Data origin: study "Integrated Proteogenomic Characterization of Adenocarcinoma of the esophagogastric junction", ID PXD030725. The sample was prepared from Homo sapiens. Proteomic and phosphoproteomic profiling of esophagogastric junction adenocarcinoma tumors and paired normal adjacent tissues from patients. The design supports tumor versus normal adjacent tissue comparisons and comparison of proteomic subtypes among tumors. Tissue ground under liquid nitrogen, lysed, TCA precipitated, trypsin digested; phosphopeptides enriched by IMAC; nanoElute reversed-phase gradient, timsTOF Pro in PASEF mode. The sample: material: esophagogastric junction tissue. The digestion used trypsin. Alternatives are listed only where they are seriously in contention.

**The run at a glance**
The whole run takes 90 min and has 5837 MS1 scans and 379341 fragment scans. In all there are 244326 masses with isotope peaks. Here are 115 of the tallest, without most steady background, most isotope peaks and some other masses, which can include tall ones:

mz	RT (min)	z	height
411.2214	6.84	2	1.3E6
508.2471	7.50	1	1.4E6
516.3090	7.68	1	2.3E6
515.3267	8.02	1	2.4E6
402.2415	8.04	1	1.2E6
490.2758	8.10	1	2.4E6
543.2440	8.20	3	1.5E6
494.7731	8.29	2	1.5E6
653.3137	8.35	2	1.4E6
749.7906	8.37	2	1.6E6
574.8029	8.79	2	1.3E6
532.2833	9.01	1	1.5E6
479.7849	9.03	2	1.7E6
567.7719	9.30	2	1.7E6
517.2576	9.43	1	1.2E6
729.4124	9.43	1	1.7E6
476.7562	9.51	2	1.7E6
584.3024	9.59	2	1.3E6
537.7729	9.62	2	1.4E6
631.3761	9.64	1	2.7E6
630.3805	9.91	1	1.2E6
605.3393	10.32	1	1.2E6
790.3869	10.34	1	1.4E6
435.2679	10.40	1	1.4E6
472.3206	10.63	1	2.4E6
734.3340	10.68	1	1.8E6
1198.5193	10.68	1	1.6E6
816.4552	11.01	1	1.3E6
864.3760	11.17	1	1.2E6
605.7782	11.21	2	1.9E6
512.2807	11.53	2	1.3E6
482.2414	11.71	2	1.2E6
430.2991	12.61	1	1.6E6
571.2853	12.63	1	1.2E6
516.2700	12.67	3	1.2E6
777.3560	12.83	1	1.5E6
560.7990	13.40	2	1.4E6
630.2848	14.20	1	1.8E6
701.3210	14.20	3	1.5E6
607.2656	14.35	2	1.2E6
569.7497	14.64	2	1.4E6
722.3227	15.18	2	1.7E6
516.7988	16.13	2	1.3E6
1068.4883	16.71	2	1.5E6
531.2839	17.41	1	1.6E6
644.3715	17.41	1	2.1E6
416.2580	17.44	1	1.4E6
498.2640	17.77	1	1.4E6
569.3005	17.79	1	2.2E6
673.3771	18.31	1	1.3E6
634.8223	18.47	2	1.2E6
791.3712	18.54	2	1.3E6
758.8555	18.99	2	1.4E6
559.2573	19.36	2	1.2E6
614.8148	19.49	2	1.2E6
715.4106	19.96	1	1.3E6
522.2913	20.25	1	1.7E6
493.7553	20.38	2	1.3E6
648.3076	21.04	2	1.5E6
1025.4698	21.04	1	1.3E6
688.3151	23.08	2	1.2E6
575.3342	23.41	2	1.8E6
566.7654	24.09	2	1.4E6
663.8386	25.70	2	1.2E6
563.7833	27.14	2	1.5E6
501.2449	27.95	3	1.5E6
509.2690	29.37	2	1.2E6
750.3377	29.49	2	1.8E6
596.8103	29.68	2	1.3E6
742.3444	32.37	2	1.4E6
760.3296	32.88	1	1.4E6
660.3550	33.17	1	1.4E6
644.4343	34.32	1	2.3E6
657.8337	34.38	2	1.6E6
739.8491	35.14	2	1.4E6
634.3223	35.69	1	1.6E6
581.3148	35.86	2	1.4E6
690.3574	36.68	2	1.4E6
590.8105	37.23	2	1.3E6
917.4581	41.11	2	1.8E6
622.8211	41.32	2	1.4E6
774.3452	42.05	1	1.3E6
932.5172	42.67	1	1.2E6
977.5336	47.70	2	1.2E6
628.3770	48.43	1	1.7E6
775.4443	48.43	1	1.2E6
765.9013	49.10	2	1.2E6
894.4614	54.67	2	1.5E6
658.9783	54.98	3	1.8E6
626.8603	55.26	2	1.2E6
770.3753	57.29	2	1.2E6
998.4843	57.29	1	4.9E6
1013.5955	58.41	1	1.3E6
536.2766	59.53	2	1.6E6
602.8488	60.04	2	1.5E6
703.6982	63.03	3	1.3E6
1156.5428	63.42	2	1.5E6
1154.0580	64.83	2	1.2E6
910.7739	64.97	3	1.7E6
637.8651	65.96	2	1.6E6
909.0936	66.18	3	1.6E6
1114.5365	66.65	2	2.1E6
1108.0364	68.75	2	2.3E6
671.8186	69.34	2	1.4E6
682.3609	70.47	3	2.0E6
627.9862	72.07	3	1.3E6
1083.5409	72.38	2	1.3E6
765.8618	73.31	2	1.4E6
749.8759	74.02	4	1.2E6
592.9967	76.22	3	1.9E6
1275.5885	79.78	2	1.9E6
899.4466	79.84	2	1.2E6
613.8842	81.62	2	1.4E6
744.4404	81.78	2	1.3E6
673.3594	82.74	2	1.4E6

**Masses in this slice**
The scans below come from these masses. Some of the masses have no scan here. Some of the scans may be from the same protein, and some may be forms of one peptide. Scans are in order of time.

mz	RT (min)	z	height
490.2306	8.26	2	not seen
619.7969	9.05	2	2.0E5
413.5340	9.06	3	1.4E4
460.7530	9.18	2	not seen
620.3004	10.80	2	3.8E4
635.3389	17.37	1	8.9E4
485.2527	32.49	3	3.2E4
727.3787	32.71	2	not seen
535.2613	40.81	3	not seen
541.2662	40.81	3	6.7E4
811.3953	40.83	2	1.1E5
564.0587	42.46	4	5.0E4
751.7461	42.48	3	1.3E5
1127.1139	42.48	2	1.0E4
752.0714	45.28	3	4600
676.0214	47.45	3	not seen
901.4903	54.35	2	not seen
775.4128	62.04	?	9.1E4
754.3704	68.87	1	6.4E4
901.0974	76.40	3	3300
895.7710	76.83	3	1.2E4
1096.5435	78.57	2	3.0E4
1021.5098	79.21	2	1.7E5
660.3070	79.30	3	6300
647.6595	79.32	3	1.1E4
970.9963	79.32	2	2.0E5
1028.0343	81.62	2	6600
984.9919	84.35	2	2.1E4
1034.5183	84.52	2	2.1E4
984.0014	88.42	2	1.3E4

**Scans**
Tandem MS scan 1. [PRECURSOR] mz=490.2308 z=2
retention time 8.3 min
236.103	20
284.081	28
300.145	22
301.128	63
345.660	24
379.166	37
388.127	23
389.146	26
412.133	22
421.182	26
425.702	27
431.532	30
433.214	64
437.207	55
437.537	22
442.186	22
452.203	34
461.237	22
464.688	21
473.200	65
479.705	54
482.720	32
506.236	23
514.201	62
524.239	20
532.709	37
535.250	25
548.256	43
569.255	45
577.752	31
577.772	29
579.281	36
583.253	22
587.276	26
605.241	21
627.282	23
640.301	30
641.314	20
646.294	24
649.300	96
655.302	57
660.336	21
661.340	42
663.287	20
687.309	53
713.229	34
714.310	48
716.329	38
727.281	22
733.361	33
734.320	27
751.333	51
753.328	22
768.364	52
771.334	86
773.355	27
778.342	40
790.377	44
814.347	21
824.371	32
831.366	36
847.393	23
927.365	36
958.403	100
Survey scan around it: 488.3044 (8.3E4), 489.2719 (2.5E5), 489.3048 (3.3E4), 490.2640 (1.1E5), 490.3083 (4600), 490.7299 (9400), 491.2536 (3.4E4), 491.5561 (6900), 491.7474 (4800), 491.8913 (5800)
Best match: NPQAHIEGN, probability 99%
From: GDP-mannose 4,6 dehydratase (GMDS, O60547)
Annotation: y8²⁺ (433.214), y7 (768.364), y7-NH3 (751.333), b7 (790.377), b5 (548.256), b6 (661.340), y6 (640.301), b7-NH3 (773.355), b8 (847.393)

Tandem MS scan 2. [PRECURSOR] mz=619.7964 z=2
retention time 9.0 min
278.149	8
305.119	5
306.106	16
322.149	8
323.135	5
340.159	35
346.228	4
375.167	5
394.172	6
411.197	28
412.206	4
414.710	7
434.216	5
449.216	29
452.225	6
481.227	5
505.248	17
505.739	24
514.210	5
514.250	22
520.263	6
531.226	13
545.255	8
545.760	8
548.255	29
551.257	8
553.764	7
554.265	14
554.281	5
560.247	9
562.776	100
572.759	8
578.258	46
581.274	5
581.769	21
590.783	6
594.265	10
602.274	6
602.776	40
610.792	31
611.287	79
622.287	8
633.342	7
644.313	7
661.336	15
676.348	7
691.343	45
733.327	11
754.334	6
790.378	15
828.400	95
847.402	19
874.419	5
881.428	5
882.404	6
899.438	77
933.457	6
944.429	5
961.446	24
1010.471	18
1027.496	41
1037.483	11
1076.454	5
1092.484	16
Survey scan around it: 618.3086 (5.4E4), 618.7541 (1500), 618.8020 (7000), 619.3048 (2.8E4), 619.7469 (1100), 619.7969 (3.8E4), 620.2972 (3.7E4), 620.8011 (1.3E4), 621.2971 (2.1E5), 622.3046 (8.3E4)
Compared with scan 1, this peptide measures about 259.13 Da heavier. Shared peaks include scan 1's b5, b6, b7 and b8. Shifted by that mass, divided by the ion's charge: scan 1's y6 to 899.438 (y8 here), y7 to 1027.496 (y9 here), y8²⁺ to 562.776 (y10²⁺ here).
Best match: NPQAHIEGNMK, probability 99%
From: GDP-mannose 4,6 dehydratase (GMDS, O60547)
Annotation: y10²⁺ (562.776), y7 (828.400), parent-NH3²⁺ (611.287), y8 (899.438), y5 (578.258), y6 (691.343), y9 (1027.496), b3 (340.159), parent-H2O²⁺ (610.792), y4 (449.216), b5 (548.255), b4 (411.197), y9-NH3²⁺ (505.739), b9 (961.446), y9²⁺ (514.250), b8 (847.402), y9-NH3 (1010.471), y9-H2O²⁺ (505.248), b10 (1092.484), b6 (661.336), b7 (790.378), y10-NH3²⁺ (554.265), b5-NH3 (531.226), y5-H2O (560.247), b3-H2O (322.149), y2 (278.149), a6 (633.342), b6-NH3 (644.313), y8-NH3 (882.404), a9 (933.457), a5 (520.263), b4-NH3 (394.172), b9²⁺ (481.227), b3-NH3 (323.135), PQAH internal (434.216), y3-NH3 (375.167), y8-H2O (881.428)

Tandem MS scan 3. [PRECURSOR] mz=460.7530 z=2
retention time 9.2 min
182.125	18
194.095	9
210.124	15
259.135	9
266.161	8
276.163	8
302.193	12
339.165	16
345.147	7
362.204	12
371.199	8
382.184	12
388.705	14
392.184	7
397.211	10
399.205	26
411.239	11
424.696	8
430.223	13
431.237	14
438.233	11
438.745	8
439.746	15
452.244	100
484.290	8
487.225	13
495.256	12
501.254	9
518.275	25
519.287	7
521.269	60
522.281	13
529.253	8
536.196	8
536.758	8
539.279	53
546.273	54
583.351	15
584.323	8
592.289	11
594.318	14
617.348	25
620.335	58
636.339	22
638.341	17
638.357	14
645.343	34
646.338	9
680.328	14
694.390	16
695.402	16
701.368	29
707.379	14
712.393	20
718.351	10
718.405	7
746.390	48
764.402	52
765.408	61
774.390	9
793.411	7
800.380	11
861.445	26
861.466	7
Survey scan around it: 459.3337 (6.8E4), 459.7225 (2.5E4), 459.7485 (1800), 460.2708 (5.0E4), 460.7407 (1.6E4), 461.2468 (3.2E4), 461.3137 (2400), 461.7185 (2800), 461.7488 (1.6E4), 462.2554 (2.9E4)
Best match: RGANFVTR, probability 99%
From: GDP-mannose 4,6 dehydratase (GMDS, O60547)
Annotation: parent-NH3²⁺ (452.244), b5 (546.273), y7 (764.402), b7 (746.390), b6 (645.343), b4 (399.205), a6 (617.348), y5 (636.339), y6 (707.379), b4-NH3 (382.184), y2-NH3 (259.135), b5-NH3 (529.253), y2 (276.163)

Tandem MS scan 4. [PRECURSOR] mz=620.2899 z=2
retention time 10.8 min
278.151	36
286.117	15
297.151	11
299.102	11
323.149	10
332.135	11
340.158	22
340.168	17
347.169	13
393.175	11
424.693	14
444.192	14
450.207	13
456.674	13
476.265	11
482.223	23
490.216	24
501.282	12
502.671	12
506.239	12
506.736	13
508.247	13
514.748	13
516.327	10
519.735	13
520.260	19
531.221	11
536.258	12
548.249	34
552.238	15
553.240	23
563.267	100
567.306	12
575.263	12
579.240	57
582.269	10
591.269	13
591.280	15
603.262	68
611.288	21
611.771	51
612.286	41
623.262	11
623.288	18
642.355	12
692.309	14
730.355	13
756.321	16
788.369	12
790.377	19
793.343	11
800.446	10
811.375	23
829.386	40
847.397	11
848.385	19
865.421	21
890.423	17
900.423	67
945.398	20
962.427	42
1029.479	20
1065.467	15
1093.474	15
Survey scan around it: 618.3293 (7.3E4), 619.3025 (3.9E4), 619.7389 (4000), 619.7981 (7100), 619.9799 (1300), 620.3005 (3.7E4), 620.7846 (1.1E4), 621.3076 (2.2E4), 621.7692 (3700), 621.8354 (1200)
Against scan 2, the neutral mass is about 0.99 Da heavier. Recurring here: scan 2's b3, b5, b7, b8 and y2. Moved by the same mass: scan 2's b9 to 962.427, b10 to 1093.474, y4 to 450.207, y5 to 579.240, y7 to 829.386.
Best match: NPQAHIEGN(+0.98)MK, probability 99%
From: GDP-mannose 4,6 dehydratase (GMDS, O60547)
Annotation: y10²⁺ (563.267), y8 (900.423), y5 (579.240), parent-NH3²⁺ (611.771), b9 (962.427), y7 (829.386), y2 (278.151), b5 (548.249), y7-H2O (811.375), b3 (340.158), parent-H2O²⁺ (611.288), b9-NH3 (945.398), b7 (790.377), a5 (520.260), b10 (1093.474), a10 (1065.467), y4 (450.207), y9-NH3²⁺ M+1 (506.736), y9²⁺ (514.748), y9-NH3²⁺ (506.239), y3 (393.175), PQA internal (297.151), b8 (847.397), b5-NH3 (531.221)

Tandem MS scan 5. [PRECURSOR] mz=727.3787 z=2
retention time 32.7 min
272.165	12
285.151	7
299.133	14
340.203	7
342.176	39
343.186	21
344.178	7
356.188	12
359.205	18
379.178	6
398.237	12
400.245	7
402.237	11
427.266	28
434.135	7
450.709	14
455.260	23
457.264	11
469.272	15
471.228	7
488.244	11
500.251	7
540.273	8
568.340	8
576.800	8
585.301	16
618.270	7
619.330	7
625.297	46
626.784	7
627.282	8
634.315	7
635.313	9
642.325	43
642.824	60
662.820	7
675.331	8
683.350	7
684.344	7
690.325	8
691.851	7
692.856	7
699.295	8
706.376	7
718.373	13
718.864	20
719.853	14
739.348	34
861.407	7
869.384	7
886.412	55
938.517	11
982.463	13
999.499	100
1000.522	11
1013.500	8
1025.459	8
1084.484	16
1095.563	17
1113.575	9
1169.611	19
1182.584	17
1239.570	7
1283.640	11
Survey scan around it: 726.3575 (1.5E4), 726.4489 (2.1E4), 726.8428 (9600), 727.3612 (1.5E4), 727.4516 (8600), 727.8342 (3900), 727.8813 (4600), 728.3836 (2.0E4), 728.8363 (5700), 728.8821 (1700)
Best match: AVNGILFNHESPR, probability 99%
From: GDP-mannose 4,6 dehydratase (GMDS, O60547)
Annotation: y8 (999.499), y11²⁺ M+1 (642.824), y7 (886.412), y5 (625.297), y11²⁺ (642.325), b4 (342.176), y6 (739.348), a5 (427.266), b5 (455.260), parent-NH3²⁺ (718.864), y10 (1169.611), y3 (359.205), b10 (1095.563), b11 (1182.584), y10²⁺ (585.301), parent-H2O²⁺ (718.373), y8-NH3 (982.463), y2 (272.165), NGIL internal (398.237), y4 (488.244), y11 (1283.640), y10-NH3²⁺ (576.800), b6 (568.340), y8²⁺ (500.251), y4-NH3 (471.228), y12²⁺ (691.851), b3 (285.151), y12-NH3²⁺ (683.350), y7-NH3 (869.384)

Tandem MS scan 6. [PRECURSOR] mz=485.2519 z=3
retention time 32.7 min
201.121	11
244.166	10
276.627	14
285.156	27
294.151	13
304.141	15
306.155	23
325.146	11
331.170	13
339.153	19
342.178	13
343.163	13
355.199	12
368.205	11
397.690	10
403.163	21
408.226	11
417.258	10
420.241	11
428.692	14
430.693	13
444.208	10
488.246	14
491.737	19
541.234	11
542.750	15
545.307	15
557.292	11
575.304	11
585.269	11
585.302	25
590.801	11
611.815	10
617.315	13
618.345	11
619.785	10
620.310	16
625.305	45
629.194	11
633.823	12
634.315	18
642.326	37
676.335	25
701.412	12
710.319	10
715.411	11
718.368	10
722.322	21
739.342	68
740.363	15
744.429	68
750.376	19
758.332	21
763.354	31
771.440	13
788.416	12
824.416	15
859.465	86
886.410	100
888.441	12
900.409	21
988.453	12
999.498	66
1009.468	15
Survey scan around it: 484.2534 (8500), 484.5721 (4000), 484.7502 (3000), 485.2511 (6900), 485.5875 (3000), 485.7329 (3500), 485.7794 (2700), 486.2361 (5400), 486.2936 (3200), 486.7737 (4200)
The same neutral mass as scan 5, at another charge and at about the same time. Shared peaks include scan 5's b4, y4, y5, y6, y7, y8, y10²⁺ and y11²⁺.
Best match: AVNGILFNHESPR, probability 99%
From: GDP-mannose 4,6 dehydratase (GMDS, O60547)
Annotation: y7 (886.410), y6 (739.342), y8 (999.498), y5 (625.305), y11²⁺ (642.326), b3 (285.156), y10²⁺ (585.302), y6-NH3 (722.322), y8-NH3²⁺ (491.737), y4 (488.246), b4 (342.178), y11-NH3²⁺ (633.823), b4-NH3 (325.146), b7 (715.411)

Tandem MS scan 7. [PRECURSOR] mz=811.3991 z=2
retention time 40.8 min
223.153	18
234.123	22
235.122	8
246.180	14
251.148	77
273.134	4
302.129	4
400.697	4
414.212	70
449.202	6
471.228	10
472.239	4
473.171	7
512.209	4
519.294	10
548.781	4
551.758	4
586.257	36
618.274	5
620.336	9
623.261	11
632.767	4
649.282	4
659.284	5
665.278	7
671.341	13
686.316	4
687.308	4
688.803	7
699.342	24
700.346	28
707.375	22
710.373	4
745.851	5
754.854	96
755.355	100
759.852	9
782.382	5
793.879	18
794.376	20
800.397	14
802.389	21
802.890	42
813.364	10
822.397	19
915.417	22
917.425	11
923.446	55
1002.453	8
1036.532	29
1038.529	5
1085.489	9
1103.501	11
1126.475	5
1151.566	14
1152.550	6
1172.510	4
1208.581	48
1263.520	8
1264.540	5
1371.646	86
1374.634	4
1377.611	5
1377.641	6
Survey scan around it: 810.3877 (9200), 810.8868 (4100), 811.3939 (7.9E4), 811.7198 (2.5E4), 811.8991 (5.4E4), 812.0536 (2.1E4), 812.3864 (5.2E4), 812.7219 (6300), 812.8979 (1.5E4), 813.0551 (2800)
Best match: LHYGDLTDSTC(+57.02)LVK, probability 99%
From: GDP-mannose 4,6 dehydratase (GMDS, O60547)
Annotation: y13²⁺ M+1 (755.355), y13²⁺ (754.854), y12 (1371.646), b2 (251.148), b3 (414.212), y8 (923.446), y11 (1208.581), parent-NH3²⁺ (802.890), b5 (586.257), y9 (1036.532), b6 (699.342), b8 (915.417), y6 (707.375), parent-H2O²⁺ (802.389), y7 (822.397), a2 (223.153), b7 (800.397), y10 (1151.566), y2 (246.180), b11-H2O²⁺ (623.261), b10 (1103.501), y4 (519.294), b4 (471.228), b10-H2O (1085.489), y5 (620.336), b9 (1002.453), b11 (1263.520), b12²⁺ (688.803), b8-H2O²⁺ (449.202), b7-H2O (782.382), y13-H2O²⁺ (745.851), y12²⁺ (686.316), b7²⁺ (400.697)

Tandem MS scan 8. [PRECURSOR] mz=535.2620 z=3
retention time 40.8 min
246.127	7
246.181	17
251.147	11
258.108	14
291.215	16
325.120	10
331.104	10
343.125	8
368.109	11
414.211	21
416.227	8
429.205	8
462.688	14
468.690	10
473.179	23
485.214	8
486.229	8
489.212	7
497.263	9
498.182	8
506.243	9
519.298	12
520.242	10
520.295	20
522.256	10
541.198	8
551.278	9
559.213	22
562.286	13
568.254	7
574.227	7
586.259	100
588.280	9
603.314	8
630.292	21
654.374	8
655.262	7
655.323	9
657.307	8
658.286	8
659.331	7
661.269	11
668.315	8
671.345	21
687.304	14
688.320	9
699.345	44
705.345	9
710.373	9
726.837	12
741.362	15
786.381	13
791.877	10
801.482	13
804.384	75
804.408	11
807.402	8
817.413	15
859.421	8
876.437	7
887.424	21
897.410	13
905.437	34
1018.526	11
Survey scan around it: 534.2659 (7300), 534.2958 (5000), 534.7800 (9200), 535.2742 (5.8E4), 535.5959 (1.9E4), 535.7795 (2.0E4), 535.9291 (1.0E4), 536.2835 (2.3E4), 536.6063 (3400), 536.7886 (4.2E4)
Best match: LHYGDLTDS(-18.01)TC(+57.02)LVK, probability 35%; or LHYGDLTDST(-18.01)C(+57.02)LVK, probability 30%; or LHYGDLTD(-18.01)STC(+57.02)LVK, probability 20%
Too few site-determining ions to place the modification firmly.
From: GDP-mannose 4,6 dehydratase (GMDS, O60547)
Annotation (best match): b5 (586.259), y7 (804.384), b6 (699.345), y8 (905.437), HYGD internal (473.179), y6-H2O (671.345), b3 (414.211), y8-H2O (887.424), y2 (246.181), y7-H2O (786.381), b8-H2O (897.410), y4 (519.298), b2 (251.147), y9 (1018.526), S(-18.01)TC(+57.02) internal (331.104), y5-NH3 (603.314), y12-H2O²⁺ (668.315), b5-H2O (568.254)

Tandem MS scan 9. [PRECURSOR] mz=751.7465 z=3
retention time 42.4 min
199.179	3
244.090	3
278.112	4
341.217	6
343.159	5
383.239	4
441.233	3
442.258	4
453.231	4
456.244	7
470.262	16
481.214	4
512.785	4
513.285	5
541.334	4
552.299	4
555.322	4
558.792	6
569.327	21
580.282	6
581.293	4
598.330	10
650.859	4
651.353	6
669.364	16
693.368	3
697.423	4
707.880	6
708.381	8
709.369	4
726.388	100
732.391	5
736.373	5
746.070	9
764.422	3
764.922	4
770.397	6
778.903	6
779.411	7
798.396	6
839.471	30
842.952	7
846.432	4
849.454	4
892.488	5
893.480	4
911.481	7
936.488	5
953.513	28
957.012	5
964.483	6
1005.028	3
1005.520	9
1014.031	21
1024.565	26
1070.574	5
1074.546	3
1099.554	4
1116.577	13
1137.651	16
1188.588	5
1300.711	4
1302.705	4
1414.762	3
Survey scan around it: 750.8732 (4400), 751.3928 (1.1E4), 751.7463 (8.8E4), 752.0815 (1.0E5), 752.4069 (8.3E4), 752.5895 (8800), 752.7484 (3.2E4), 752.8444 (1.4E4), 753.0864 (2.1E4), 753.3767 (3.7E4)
Best match: IINEVKPTEIYNLGAQSHVK, probability 99%
From: GDP-mannose 4,6 dehydratase (GMDS, O60547)
Annotation: y7 (726.388), y8 (839.471), y9 (953.513), b9 (1024.565), y18²⁺ (1014.031), b5 (569.327), b10 (1137.651), y6 (669.364), b4 (470.262), y10 (1116.577), y5 (598.330), y18-NH3²⁺ (1005.520), parent-NH3³⁺ (746.070), y7-H2O (708.381), INEV internal (456.244), y15²⁺ (842.952), y14²⁺ M+1 (779.411), y6-H2O (651.353), y10²⁺ (558.792), b12²⁺ (707.880), y14²⁺ (778.903), b3 (341.217), y14-NH3²⁺ (770.397), y19²⁺ (1070.574), y9-NH3 (936.488), NEV internal (343.159), y17²⁺ (957.012), b16²⁺ (892.488), b9²⁺ M+1 (513.285), y3 (383.239), b5-NH3 (552.299), YN internal (278.112), b11 (1300.711), y10-NH3 (1099.554), b6 (697.423), a5 (541.334), b4-NH3 (453.231), b9²⁺ (512.785), b11²⁺ (650.859), b13²⁺ M+1 (764.922), a2 (199.179), y18-H2O²⁺ (1005.028), NE internal (244.090), b12 (1414.762), b13²⁺ (764.422), PTEI internal (441.233)

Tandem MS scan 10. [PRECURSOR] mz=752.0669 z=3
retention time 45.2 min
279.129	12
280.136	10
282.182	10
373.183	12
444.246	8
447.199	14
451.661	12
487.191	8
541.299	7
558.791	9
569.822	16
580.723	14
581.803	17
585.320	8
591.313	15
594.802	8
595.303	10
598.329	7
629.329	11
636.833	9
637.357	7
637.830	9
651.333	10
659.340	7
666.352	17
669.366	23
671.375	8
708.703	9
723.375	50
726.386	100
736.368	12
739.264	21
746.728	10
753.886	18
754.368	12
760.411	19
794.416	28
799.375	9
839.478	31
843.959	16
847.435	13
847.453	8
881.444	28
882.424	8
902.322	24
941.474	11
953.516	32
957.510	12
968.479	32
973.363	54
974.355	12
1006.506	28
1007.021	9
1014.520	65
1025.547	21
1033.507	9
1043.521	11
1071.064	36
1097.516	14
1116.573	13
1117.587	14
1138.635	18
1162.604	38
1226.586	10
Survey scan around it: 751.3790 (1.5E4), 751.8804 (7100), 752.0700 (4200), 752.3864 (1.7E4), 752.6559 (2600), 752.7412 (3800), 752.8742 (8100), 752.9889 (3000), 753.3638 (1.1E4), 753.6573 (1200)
Against scan 9, the neutral mass is about 0.96 Da heavier. Shared peaks include scan 9's y5, y6, y7, y8, y9, y10 and y10²⁺. Moved by the same mass, divided by the ion's charge: that scan's b9 to 1025.547, b10 to 1138.635, y18²⁺ to 1014.520, y19²⁺ to 1071.064.
Best match: IIN(+0.98)EVKPTEIYNLGAQSHVK, probability 75%; or anything else, probability 25%
From: GDP-mannose 4,6 dehydratase (GMDS, O60547), if the peptide is right
Annotation: y7 (726.386), y18²⁺ (1014.520), y19²⁺ (1071.064), y9 (953.516), y8 (839.478), y6 (669.366), b9 (1025.547), b10 (1138.635), b10²⁺ (569.822), y10 (1116.573), y10²⁺ (558.791), y5 (598.329)

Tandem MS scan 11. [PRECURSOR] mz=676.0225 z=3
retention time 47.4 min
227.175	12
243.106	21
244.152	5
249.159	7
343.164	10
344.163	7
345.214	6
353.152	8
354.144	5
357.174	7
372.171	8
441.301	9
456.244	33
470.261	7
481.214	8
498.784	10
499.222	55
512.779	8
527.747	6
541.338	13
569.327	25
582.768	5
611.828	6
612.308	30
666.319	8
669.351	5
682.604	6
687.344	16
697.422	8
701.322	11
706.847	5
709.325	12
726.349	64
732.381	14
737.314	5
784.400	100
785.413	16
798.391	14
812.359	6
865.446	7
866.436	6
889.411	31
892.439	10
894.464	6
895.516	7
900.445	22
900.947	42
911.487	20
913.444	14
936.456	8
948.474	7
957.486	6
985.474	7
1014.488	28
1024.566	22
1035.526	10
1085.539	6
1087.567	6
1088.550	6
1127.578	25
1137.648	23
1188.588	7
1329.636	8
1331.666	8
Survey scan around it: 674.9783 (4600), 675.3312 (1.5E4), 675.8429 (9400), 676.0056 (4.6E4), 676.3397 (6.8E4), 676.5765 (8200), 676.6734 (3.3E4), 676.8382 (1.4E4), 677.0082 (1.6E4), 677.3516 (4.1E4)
Relative to scan 9, the neutral mass is about 227.17 Da lighter. Recurring here: scan 9's b4, b5, b6, b9, b9²⁺ and b10. Shifted by that mass, divided by the ion's charge: scan 9's y7 to 499.222 (y5 here), y8 to 612.308 (y6 here), y9 to 726.349 (y7 here), y10 to 889.411 (y8 here), y18²⁺ to 900.445 (y16²⁺ here).
Best match: IINEVKPTEIYNLGAQSH, probability 99%
From: GDP-mannose 4,6 dehydratase (GMDS, O60547)
Annotation: y7 (726.349), y5 (499.222), y16²⁺ M+1 (900.947), INEV internal (456.244), y8 (889.411), y6 (612.308), b5 (569.327), b10 (1137.648), y16²⁺ (900.445), b9 (1024.566), y2 (243.106), b2 (227.175), y7-NH3 (709.325), y3-H2O (353.152), y12 (1329.636), b9²⁺ (512.779), b6 (697.422), y5-H2O (481.214), INE internal (357.174), b4 (470.261), y17-NH3²⁺ (948.474), y9-NH3 (985.474), b8 (895.516), y3-NH3 (354.144)

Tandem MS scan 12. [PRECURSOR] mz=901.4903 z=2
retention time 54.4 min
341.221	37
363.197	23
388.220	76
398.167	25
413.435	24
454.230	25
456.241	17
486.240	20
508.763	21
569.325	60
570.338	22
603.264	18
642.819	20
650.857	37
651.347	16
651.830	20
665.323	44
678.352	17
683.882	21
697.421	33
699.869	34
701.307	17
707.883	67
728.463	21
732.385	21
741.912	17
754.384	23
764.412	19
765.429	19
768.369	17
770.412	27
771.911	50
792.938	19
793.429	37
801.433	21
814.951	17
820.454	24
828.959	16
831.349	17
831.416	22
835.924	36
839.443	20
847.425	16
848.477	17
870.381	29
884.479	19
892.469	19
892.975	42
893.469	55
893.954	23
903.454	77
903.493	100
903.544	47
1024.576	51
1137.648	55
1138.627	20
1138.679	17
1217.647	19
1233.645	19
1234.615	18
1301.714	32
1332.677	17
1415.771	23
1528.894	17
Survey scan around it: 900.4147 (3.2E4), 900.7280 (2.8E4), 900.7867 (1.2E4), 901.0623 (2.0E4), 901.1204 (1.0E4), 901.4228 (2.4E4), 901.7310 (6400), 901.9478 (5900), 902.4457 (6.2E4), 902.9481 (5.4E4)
Against scan 11, this peptide measures about 224.08 Da lighter. The peaks in common include scan 11's b5, b6, b9 and b10. Shifted by that mass: that scan's y6 to 388.220 (y4 here), y8 to 665.323 (y6 here).
Best match: IINEVKPTEIYNLGAQ, probability 99%
From: GDP-mannose 4,6 dehydratase (GMDS, O60547)
Annotation: y4 (388.220), b12²⁺ (707.883), b5 (569.325), parent-NH3²⁺ M+1 (893.469), b10 (1137.648), b9 (1024.576), y6 (665.323), parent-NH3²⁺ (892.975), b11²⁺ (650.857), b3 (341.221), b6 (697.421), y11 (1233.645), b13²⁺ (764.412), b14²⁺ (792.938), parent-H2O²⁺ (892.469), INEV internal (456.241)

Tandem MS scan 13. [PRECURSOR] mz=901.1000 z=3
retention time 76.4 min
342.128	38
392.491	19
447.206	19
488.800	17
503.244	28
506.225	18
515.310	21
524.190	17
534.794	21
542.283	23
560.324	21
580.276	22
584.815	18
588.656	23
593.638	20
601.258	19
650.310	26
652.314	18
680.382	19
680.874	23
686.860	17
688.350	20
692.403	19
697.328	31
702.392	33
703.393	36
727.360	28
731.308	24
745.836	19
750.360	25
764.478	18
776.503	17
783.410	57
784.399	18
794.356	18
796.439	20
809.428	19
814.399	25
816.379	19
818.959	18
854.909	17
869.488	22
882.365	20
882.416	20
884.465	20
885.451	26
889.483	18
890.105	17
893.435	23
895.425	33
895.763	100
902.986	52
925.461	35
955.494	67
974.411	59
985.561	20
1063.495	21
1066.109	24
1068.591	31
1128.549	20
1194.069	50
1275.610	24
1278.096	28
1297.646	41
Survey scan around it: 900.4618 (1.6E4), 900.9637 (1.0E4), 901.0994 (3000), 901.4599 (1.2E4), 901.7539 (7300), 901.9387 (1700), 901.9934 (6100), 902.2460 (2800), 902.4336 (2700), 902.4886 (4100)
Best match: WLM(+15.99)LQNDEPEDFVIATGEVHSVR, probability 75%; or W(+15.99)LMLQNDEPEDFVIATGEVHSVR, probability 15%
Too few site-determining ions to place the modification firmly.
From: GDP-mannose 4,6 dehydratase (GMDS, O60547)
Annotation (best match): parent-NH3³⁺ M+1 (895.763), y9 (955.494), y7 (783.410), parent-NH3³⁺ (895.425), b4-H2O (542.283), y10²⁺ (534.794), b5 (688.350), y8 (884.465), b3 (447.206)

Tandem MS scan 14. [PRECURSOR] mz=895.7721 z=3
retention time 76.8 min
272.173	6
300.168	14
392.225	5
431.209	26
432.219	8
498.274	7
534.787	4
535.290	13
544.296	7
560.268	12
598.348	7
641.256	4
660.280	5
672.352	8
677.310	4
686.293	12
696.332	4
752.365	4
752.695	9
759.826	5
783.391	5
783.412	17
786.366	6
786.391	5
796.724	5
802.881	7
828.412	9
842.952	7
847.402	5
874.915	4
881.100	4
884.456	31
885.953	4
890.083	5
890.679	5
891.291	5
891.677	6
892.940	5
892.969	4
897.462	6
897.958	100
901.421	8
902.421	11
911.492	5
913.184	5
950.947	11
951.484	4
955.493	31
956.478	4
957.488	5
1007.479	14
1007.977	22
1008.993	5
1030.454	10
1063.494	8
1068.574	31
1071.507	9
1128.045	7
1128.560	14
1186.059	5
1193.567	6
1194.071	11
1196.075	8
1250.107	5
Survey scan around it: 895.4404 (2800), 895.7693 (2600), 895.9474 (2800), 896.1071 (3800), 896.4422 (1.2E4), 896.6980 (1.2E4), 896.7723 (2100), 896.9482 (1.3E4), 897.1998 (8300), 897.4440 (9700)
Best match: WLMLQNDEPEDFVIATGEVHSVR, probability 99%
From: GDP-mannose 4,6 dehydratase (GMDS, O60547)
Annotation: y9 (955.493), y8 (884.456), y10 (1068.574), b3 (431.209), y18²⁺ M+1 (1007.977), y7 (783.412), b2 (300.168), y18²⁺ (1007.479), y21²⁺ M+1 (1194.071), b8 (1030.454), y15²⁺ (828.412), y20³⁺ M+1 (752.695), y19²⁺ (1071.507), b7 (901.421), b5 (672.352), y20²⁺ (1128.045), b4 (544.296), y4 (498.274), a2 (272.173), y21²⁺ (1193.567), parent-NH3³⁺ (890.083), y16²⁺ (892.940), b6 (786.391), y22²⁺ (1250.107), y10²⁺ (534.787), y20³⁺ (752.365)

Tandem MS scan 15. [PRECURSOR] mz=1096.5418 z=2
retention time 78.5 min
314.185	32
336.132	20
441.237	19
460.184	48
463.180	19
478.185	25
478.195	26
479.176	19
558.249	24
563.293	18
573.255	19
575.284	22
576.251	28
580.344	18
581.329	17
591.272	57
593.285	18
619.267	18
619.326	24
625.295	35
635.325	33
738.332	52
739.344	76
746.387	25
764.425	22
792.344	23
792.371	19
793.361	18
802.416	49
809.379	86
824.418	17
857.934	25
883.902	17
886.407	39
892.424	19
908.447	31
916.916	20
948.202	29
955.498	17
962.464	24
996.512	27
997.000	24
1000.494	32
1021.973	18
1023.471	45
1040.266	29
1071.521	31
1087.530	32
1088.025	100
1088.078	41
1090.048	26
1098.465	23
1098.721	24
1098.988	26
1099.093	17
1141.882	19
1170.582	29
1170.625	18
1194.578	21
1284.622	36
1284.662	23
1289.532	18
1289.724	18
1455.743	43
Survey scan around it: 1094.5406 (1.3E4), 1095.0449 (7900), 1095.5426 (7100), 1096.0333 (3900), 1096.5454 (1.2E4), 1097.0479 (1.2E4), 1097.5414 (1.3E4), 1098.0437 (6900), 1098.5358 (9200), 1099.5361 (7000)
Compared with scan 5, the neutral mass is about 738.33 Da heavier. Recurring here: scan 5's y5, y6 and y7. Moved by the same mass: scan 5's b3 to 1023.471 (b9 here).
Best match: EAYNLFAVN(+0.98)GILFNHESPR, probability 55%; or anything else, probability 45%
From: GDP-mannose 4,6 dehydratase (GMDS, O60547), if the peptide is right
Annotation: parent-NH3²⁺ (1088.025), b7 (809.379), y6 (739.344), b5 (591.272), b6 (738.332), b4-H2O (460.184), b9 (1023.471), y7 (886.407), y11 (1284.622), y5 (625.295), parent-H2O²⁺ (1087.530), b8 (908.447), y17²⁺ (996.512), b4 (478.195), y15²⁺ (857.934), b7-NH3 (792.344), b5-H2O (573.255)

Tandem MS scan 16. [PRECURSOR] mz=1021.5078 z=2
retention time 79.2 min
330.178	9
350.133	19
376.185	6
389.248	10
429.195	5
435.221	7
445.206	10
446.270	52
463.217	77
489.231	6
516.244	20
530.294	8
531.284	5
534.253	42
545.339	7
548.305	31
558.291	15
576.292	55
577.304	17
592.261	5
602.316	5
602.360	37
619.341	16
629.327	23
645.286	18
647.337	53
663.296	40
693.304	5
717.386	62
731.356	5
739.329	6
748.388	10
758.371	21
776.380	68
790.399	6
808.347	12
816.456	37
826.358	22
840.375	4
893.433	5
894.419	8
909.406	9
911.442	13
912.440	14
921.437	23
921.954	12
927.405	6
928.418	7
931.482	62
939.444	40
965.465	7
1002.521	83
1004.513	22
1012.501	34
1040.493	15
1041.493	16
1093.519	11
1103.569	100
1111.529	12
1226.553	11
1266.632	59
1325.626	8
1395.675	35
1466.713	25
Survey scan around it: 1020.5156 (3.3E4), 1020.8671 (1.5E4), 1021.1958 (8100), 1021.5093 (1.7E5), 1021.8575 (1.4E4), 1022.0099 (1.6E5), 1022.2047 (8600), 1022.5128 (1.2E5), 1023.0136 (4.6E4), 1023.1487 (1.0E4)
Best match: ISFDLAEYTADVDGVGTLR, probability 99%
From: GDP-mannose 4,6 dehydratase (GMDS, O60547)
Annotation: y11 (1103.569), y10 (1002.521), b4 (463.217), b7 (776.380), y7 (717.386), y9 (931.482), y12 (1266.632), b6 (647.337), y4 (446.270), b8 (939.444), y8 (816.456), y6 (602.360), y13 (1395.675), parent-H2O²⁺ (1012.501), y14 (1466.713), b6-H2O (629.327), y17²⁺ (921.437), b7-H2O (758.371), SFD internal (350.133), b9 M+1 (1041.493), a6 (619.341), b5-H2O (558.291), b9 (1040.493), y17-H2O²⁺ (912.440), a8 (911.442), b10 (1111.529), b11 (1226.553), b10-H2O (1093.519), a7 (748.388), y3 (389.248), b4-H2O (445.206), b3-H2O (330.178), b12 (1325.626), a4 (435.221), y5 (545.339), FDL internal (376.185), y15²⁺ (790.399), DLAE internal (429.195)

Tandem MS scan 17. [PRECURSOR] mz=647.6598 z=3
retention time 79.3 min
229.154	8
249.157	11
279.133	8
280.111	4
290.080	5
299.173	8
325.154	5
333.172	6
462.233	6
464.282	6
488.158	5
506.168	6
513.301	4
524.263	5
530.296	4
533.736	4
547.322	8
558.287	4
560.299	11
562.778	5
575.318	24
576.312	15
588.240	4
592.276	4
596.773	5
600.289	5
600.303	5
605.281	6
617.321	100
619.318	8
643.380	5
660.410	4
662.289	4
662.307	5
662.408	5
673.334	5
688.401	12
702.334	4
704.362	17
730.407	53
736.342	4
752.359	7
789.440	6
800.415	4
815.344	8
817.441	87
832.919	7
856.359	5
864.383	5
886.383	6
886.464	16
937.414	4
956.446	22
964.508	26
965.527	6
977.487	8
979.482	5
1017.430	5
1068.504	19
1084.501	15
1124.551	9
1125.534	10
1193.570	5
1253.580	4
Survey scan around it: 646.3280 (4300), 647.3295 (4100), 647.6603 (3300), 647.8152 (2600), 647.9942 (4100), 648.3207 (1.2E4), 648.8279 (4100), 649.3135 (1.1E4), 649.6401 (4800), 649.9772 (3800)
Best match: IYLGQLEC(+57.02)FSLGNLDAK, probability 99%
From: GDP-mannose 4,6 dehydratase (GMDS, O60547)
Annotation: y6 (617.321), b7 (817.441), y7 (730.407), y9 (964.508), b5 (575.318), b6 (688.401), y5 (560.299), a2 (249.157), b9 (1124.551), LGQ internal (299.173), a5 (547.322), b8 (977.487), y15²⁺ (832.919), YLGQ internal (462.233), y3 (333.172), y10²⁺ (562.778), b10-H2O (1193.570), y6-NH3 (600.303), EC(+57.02) internal (290.080), b5-NH3 (558.287), b7-NH3 (800.415), a6 (660.410), y11 (1253.580)

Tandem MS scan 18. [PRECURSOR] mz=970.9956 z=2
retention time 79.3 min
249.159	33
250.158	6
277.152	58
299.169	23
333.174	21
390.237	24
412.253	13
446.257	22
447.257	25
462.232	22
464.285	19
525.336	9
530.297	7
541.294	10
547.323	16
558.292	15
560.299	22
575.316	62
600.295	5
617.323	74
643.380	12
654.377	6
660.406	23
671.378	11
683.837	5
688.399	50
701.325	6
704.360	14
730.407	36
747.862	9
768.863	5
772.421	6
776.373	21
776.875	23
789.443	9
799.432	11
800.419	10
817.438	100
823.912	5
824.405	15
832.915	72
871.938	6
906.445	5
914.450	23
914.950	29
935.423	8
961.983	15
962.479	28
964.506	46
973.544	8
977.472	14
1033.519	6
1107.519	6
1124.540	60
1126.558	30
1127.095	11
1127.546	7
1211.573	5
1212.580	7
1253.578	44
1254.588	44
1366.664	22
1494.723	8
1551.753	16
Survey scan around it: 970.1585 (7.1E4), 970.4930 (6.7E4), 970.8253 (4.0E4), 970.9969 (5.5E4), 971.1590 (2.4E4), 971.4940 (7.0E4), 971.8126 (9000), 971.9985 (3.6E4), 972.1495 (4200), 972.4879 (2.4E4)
Same neutral mass as scan 17, in a different charge state and at about the same time. Recurring here: scan 17's b9, y3, y5, y6, y7, y9, y11 and y15²⁺.
Best match: IYLGQLEC(+57.02)FSLGNLDAK, probability 99%
From: GDP-mannose 4,6 dehydratase (GMDS, O60547)
Annotation: b7 (817.438), y6 (617.323), y15²⁺ (832.915), b5 (575.316), b9 (1124.540), b2 (277.152), b6 (688.399), y9 (964.506), y11 M+1 (1254.588), y11 (1253.578), y7 (730.407), a2 (249.159), y16²⁺ M+1 (914.950), parent-NH3²⁺ (962.479), b4 (447.257), b3 (390.237), a6 (660.406), y16²⁺ (914.450), y14²⁺ M+1 (776.875), LGQ internal (299.169), y5 (560.299), YLGQ internal (462.232), y12 (1366.664), y4 (446.257), y3 (333.174), y14²⁺ (776.373), a5 (547.323), y14 (1551.753), y15-NH3²⁺ (824.405), parent-H2O²⁺ (961.983), b5-NH3 (558.292), b8 (977.472), LGQL internal (412.253), b7-H2O (799.432), b6-NH3 (671.378), b7-NH3 (800.419), y13²⁺ (747.862), a7 (789.443), y13 (1494.723), b10 M+1 (1212.580), b9-NH3 (1107.519), y12²⁺ (683.837), y15-H2O²⁺ (823.912), b10 (1211.573), y6-NH3 (600.295)

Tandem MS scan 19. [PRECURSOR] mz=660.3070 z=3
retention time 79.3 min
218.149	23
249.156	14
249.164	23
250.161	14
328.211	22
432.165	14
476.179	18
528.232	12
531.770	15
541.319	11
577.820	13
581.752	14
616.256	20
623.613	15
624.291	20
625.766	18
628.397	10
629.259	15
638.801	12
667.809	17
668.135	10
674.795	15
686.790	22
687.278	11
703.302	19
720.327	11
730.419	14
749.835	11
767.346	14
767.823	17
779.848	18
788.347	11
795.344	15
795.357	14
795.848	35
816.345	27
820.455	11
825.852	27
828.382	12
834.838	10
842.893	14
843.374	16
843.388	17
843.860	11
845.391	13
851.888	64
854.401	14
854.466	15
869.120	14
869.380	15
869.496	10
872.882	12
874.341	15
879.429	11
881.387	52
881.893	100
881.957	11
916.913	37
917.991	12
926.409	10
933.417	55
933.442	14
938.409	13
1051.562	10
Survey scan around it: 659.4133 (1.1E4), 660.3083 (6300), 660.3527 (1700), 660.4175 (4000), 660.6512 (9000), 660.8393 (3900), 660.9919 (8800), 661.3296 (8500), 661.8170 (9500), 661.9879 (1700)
Best match: IYLGQLEC(+57.02)FSLGNLDAK and a calcium ion in place of two protons (+37.947 Da), position not fixed by the fragments, probability 35%; or anything else, probability 65%
From: GDP-mannose 4,6 dehydratase (GMDS, O60547), if the peptide is right
Annotation: y15²⁺ (851.888), y16²⁺ (933.417), y2 (218.149), y15-H2O²⁺ M+1 (843.388), y15-NH3²⁺ (843.374), y7 (730.419), y14²⁺ (795.357), y15-H2O²⁺ (842.893), a2 (249.156)

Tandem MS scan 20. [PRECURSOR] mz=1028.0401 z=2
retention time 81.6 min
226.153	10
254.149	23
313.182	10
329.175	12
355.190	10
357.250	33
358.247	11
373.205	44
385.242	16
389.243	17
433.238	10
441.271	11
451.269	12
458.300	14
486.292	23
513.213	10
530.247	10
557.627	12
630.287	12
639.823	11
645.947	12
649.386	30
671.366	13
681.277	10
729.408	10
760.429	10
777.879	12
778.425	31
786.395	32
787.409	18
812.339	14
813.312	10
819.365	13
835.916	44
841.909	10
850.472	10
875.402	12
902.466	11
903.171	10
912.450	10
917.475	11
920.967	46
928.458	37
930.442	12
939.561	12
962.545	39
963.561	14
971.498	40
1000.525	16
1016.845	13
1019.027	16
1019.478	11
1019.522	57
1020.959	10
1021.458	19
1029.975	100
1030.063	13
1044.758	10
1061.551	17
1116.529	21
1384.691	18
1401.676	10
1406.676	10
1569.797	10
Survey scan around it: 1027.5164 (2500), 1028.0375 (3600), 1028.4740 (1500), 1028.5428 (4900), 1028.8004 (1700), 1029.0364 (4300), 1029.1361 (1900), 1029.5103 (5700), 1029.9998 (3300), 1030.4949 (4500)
Best match: ITGITGQDGSYLAEFLLEK, probability 99%
From: GDP-mannose 4,6 dehydratase (GMDS, O60547)
Annotation: parent-NH3²⁺ (1019.522), y17²⁺ (920.967), y15²⁺ (835.916), TGIT internal (373.205), y18²⁺ (971.498), y8 (962.545), a4 (357.250), b8 (786.395), y6 (778.425), y5 (649.386), b3-H2O (254.149), b5 (486.292), y12 (1384.691), y3 (389.243), b4 (385.242), parent-H2O²⁺ (1019.027), b7 (671.366), b10 (930.442), b10-H2O (912.450), y14 (1569.797), y6-H2O (760.429), b14 (1406.676)

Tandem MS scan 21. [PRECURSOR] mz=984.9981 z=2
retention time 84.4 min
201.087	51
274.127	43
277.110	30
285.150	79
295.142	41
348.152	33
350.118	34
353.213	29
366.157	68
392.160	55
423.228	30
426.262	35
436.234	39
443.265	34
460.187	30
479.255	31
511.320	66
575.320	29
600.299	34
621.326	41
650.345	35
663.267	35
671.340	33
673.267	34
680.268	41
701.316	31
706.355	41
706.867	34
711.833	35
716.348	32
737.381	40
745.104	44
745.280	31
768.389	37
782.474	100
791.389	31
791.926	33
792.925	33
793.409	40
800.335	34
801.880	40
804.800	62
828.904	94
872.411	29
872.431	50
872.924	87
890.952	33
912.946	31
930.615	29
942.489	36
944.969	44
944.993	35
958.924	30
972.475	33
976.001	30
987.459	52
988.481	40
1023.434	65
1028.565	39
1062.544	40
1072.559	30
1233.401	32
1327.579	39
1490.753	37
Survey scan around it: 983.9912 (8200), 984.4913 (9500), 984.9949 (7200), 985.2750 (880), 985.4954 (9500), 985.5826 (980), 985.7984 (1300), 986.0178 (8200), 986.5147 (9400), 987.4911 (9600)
Best match: NVALITGITGQDGSYLAEF, probability 55%; or anything else, probability 45%
From: GDP-mannose 4,6 dehydratase (GMDS, O60547), if the peptide is right
Annotation: b8 (782.474), b5 (511.320), b15 (1490.753), y3-H2O (348.152), y4 (479.255), parent-H2O²⁺ (976.001)

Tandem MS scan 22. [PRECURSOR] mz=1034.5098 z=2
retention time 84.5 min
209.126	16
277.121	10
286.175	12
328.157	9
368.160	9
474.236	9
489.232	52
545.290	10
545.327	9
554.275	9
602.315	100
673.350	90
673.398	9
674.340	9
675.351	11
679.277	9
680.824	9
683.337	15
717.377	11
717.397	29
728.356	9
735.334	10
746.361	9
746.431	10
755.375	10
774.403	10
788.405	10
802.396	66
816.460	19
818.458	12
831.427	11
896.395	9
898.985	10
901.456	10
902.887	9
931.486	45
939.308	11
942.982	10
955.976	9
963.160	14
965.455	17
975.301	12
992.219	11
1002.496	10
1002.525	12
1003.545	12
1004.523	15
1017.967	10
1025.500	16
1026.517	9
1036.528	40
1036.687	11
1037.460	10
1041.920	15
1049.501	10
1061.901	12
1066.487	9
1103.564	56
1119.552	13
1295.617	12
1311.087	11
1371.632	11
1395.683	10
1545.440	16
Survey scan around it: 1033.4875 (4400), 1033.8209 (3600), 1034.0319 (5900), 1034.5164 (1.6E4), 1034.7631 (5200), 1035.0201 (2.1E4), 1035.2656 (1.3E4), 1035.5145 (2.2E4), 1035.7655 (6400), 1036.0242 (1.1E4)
Compared with scan 16, this peptide measures about 26.00 Da heavier. Shared peaks include that scan's y7, y8, y9, y10, y11 and y13. Shifted by that mass: that scan's b4 to 489.232, b6 to 673.350, b7 to 802.396, b8 to 965.455.
Best match: (+26.02)-ISFDLAEYTADVDGVGTLR, probability 90%
From: GDP-mannose 4,6 dehydratase (GMDS, O60547)
Annotation: b5 (602.315), b6 (673.350), b7 (802.396), y11 (1103.564), b4 (489.232), y9 (931.486), y7 (717.397), y8 (816.460), b8 (965.455), b2-H2O (209.126), parent-H2O²⁺ (1025.500), b10-H2O (1119.552), y10 (1002.525), a7 (774.403), y13 (1395.683), y18-H2O²⁺ (955.976)

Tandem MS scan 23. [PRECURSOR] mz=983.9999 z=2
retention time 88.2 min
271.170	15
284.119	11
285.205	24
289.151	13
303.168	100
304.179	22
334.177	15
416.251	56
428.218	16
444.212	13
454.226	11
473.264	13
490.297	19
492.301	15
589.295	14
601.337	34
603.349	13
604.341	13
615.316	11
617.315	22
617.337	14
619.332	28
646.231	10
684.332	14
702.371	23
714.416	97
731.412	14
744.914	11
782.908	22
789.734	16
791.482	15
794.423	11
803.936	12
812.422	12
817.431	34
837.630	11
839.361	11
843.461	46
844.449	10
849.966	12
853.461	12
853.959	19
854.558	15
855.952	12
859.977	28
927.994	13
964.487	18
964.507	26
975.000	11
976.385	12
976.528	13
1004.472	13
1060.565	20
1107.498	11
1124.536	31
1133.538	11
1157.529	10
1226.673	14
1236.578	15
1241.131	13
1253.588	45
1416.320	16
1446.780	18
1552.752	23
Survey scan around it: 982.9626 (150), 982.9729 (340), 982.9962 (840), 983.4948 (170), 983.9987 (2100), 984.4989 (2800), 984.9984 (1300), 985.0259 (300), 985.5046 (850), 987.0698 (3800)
Relative to scan 18, this peptide measures about 26.01 Da heavier. Recurring here: scan 18's y6, y9 and y11. Moved by the same mass: scan 18's b2 to 303.168, b3 to 416.251, b5 to 601.337, b6 to 714.416, b7 to 843.461.
Best match: (+26.02)-IYLGQLEC(+57.02)FSLGNLDAK, probability 90%
From: GDP-mannose 4,6 dehydratase (GMDS, O60547)
Annotation: b2 (303.168), b6 (714.416), b3 (416.251), b7 (843.461), y11 (1253.588), b5 (601.337), y8 (817.431), y10 (1124.536), y9 (964.507), y6 (617.315), y11-NH3 (1236.578), YLG internal (334.177), y10-NH3 (1107.498), parent-H2O²⁺ (975.000), b9-NH3 (1133.538)

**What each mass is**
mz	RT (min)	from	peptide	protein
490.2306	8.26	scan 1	NPQAHIEGN	GMDS
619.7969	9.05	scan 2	NPQAHIEGNMK	GMDS
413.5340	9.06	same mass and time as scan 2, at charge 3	NPQAHIEGNMK	GMDS
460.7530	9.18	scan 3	RGANFVTR	GMDS
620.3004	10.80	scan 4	NPQAHIEGN(+0.98)MK	GMDS
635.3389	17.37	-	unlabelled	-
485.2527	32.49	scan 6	AVNGILFNHESPR	GMDS
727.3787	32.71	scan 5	AVNGILFNHESPR	GMDS
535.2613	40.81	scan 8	LHYGDLTDS(-18.01)TC(+57.02)LVK (site uncertain)	GMDS
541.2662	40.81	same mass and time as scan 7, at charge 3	LHYGDLTDSTC(+57.02)LVK	GMDS
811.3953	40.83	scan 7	LHYGDLTDSTC(+57.02)LVK	GMDS
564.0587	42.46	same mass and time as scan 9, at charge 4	IINEVKPTEIYNLGAQSHVK	GMDS
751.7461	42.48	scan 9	IINEVKPTEIYNLGAQSHVK	GMDS
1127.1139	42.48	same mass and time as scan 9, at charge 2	IINEVKPTEIYNLGAQSHVK	GMDS
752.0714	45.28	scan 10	IIN(+0.98)EVKPTEIYNLGAQSHVK (uncertain)	GMDS, if the peptide is right
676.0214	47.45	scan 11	IINEVKPTEIYNLGAQSH	GMDS
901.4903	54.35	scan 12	IINEVKPTEIYNLGAQ	GMDS
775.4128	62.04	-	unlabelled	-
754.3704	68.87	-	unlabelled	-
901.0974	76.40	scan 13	WLM(+15.99)LQNDEPEDFVIATGEVHSVR (site uncertain)	GMDS
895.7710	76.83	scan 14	WLMLQNDEPEDFVIATGEVHSVR	GMDS
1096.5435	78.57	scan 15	EAYNLFAVN(+0.98)GILFNHESPR (uncertain)	GMDS, if the peptide is right
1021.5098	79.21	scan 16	ISFDLAEYTADVDGVGTLR	GMDS
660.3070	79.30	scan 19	IYLGQLEC(+57.02)FSLGNLDAK plus a calcium ion in place of two protons (+37.947 Da), site not determined (only a guess)	GMDS, if the peptide is right
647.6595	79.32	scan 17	IYLGQLEC(+57.02)FSLGNLDAK	GMDS
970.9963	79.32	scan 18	IYLGQLEC(+57.02)FSLGNLDAK	GMDS
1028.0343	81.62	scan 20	ITGITGQDGSYLAEFLLEK	GMDS
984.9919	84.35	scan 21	NVALITGITGQDGSYLAEF (uncertain)	GMDS, if the peptide is right
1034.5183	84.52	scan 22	(+26.02)-ISFDLAEYTADVDGVGTLR	GMDS
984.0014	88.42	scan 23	(+26.02)-IYLGQLEC(+57.02)FSLGNLDAK	GMDS

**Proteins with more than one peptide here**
- Scans 1, 2, 3, 4, 5, 6, 7, 8, 9, 11, 12, 13, 14, 16, 17, 18, 20, 22 and 23: 12 peptides of GDP-mannose 4,6 dehydratase (GMDS, O60547). These scans cover residues 28-46, 71-134, 201-221, 230-246 and 260-282 of its 372 residues. Scans 10, 15, 19 and 21 may belong here too.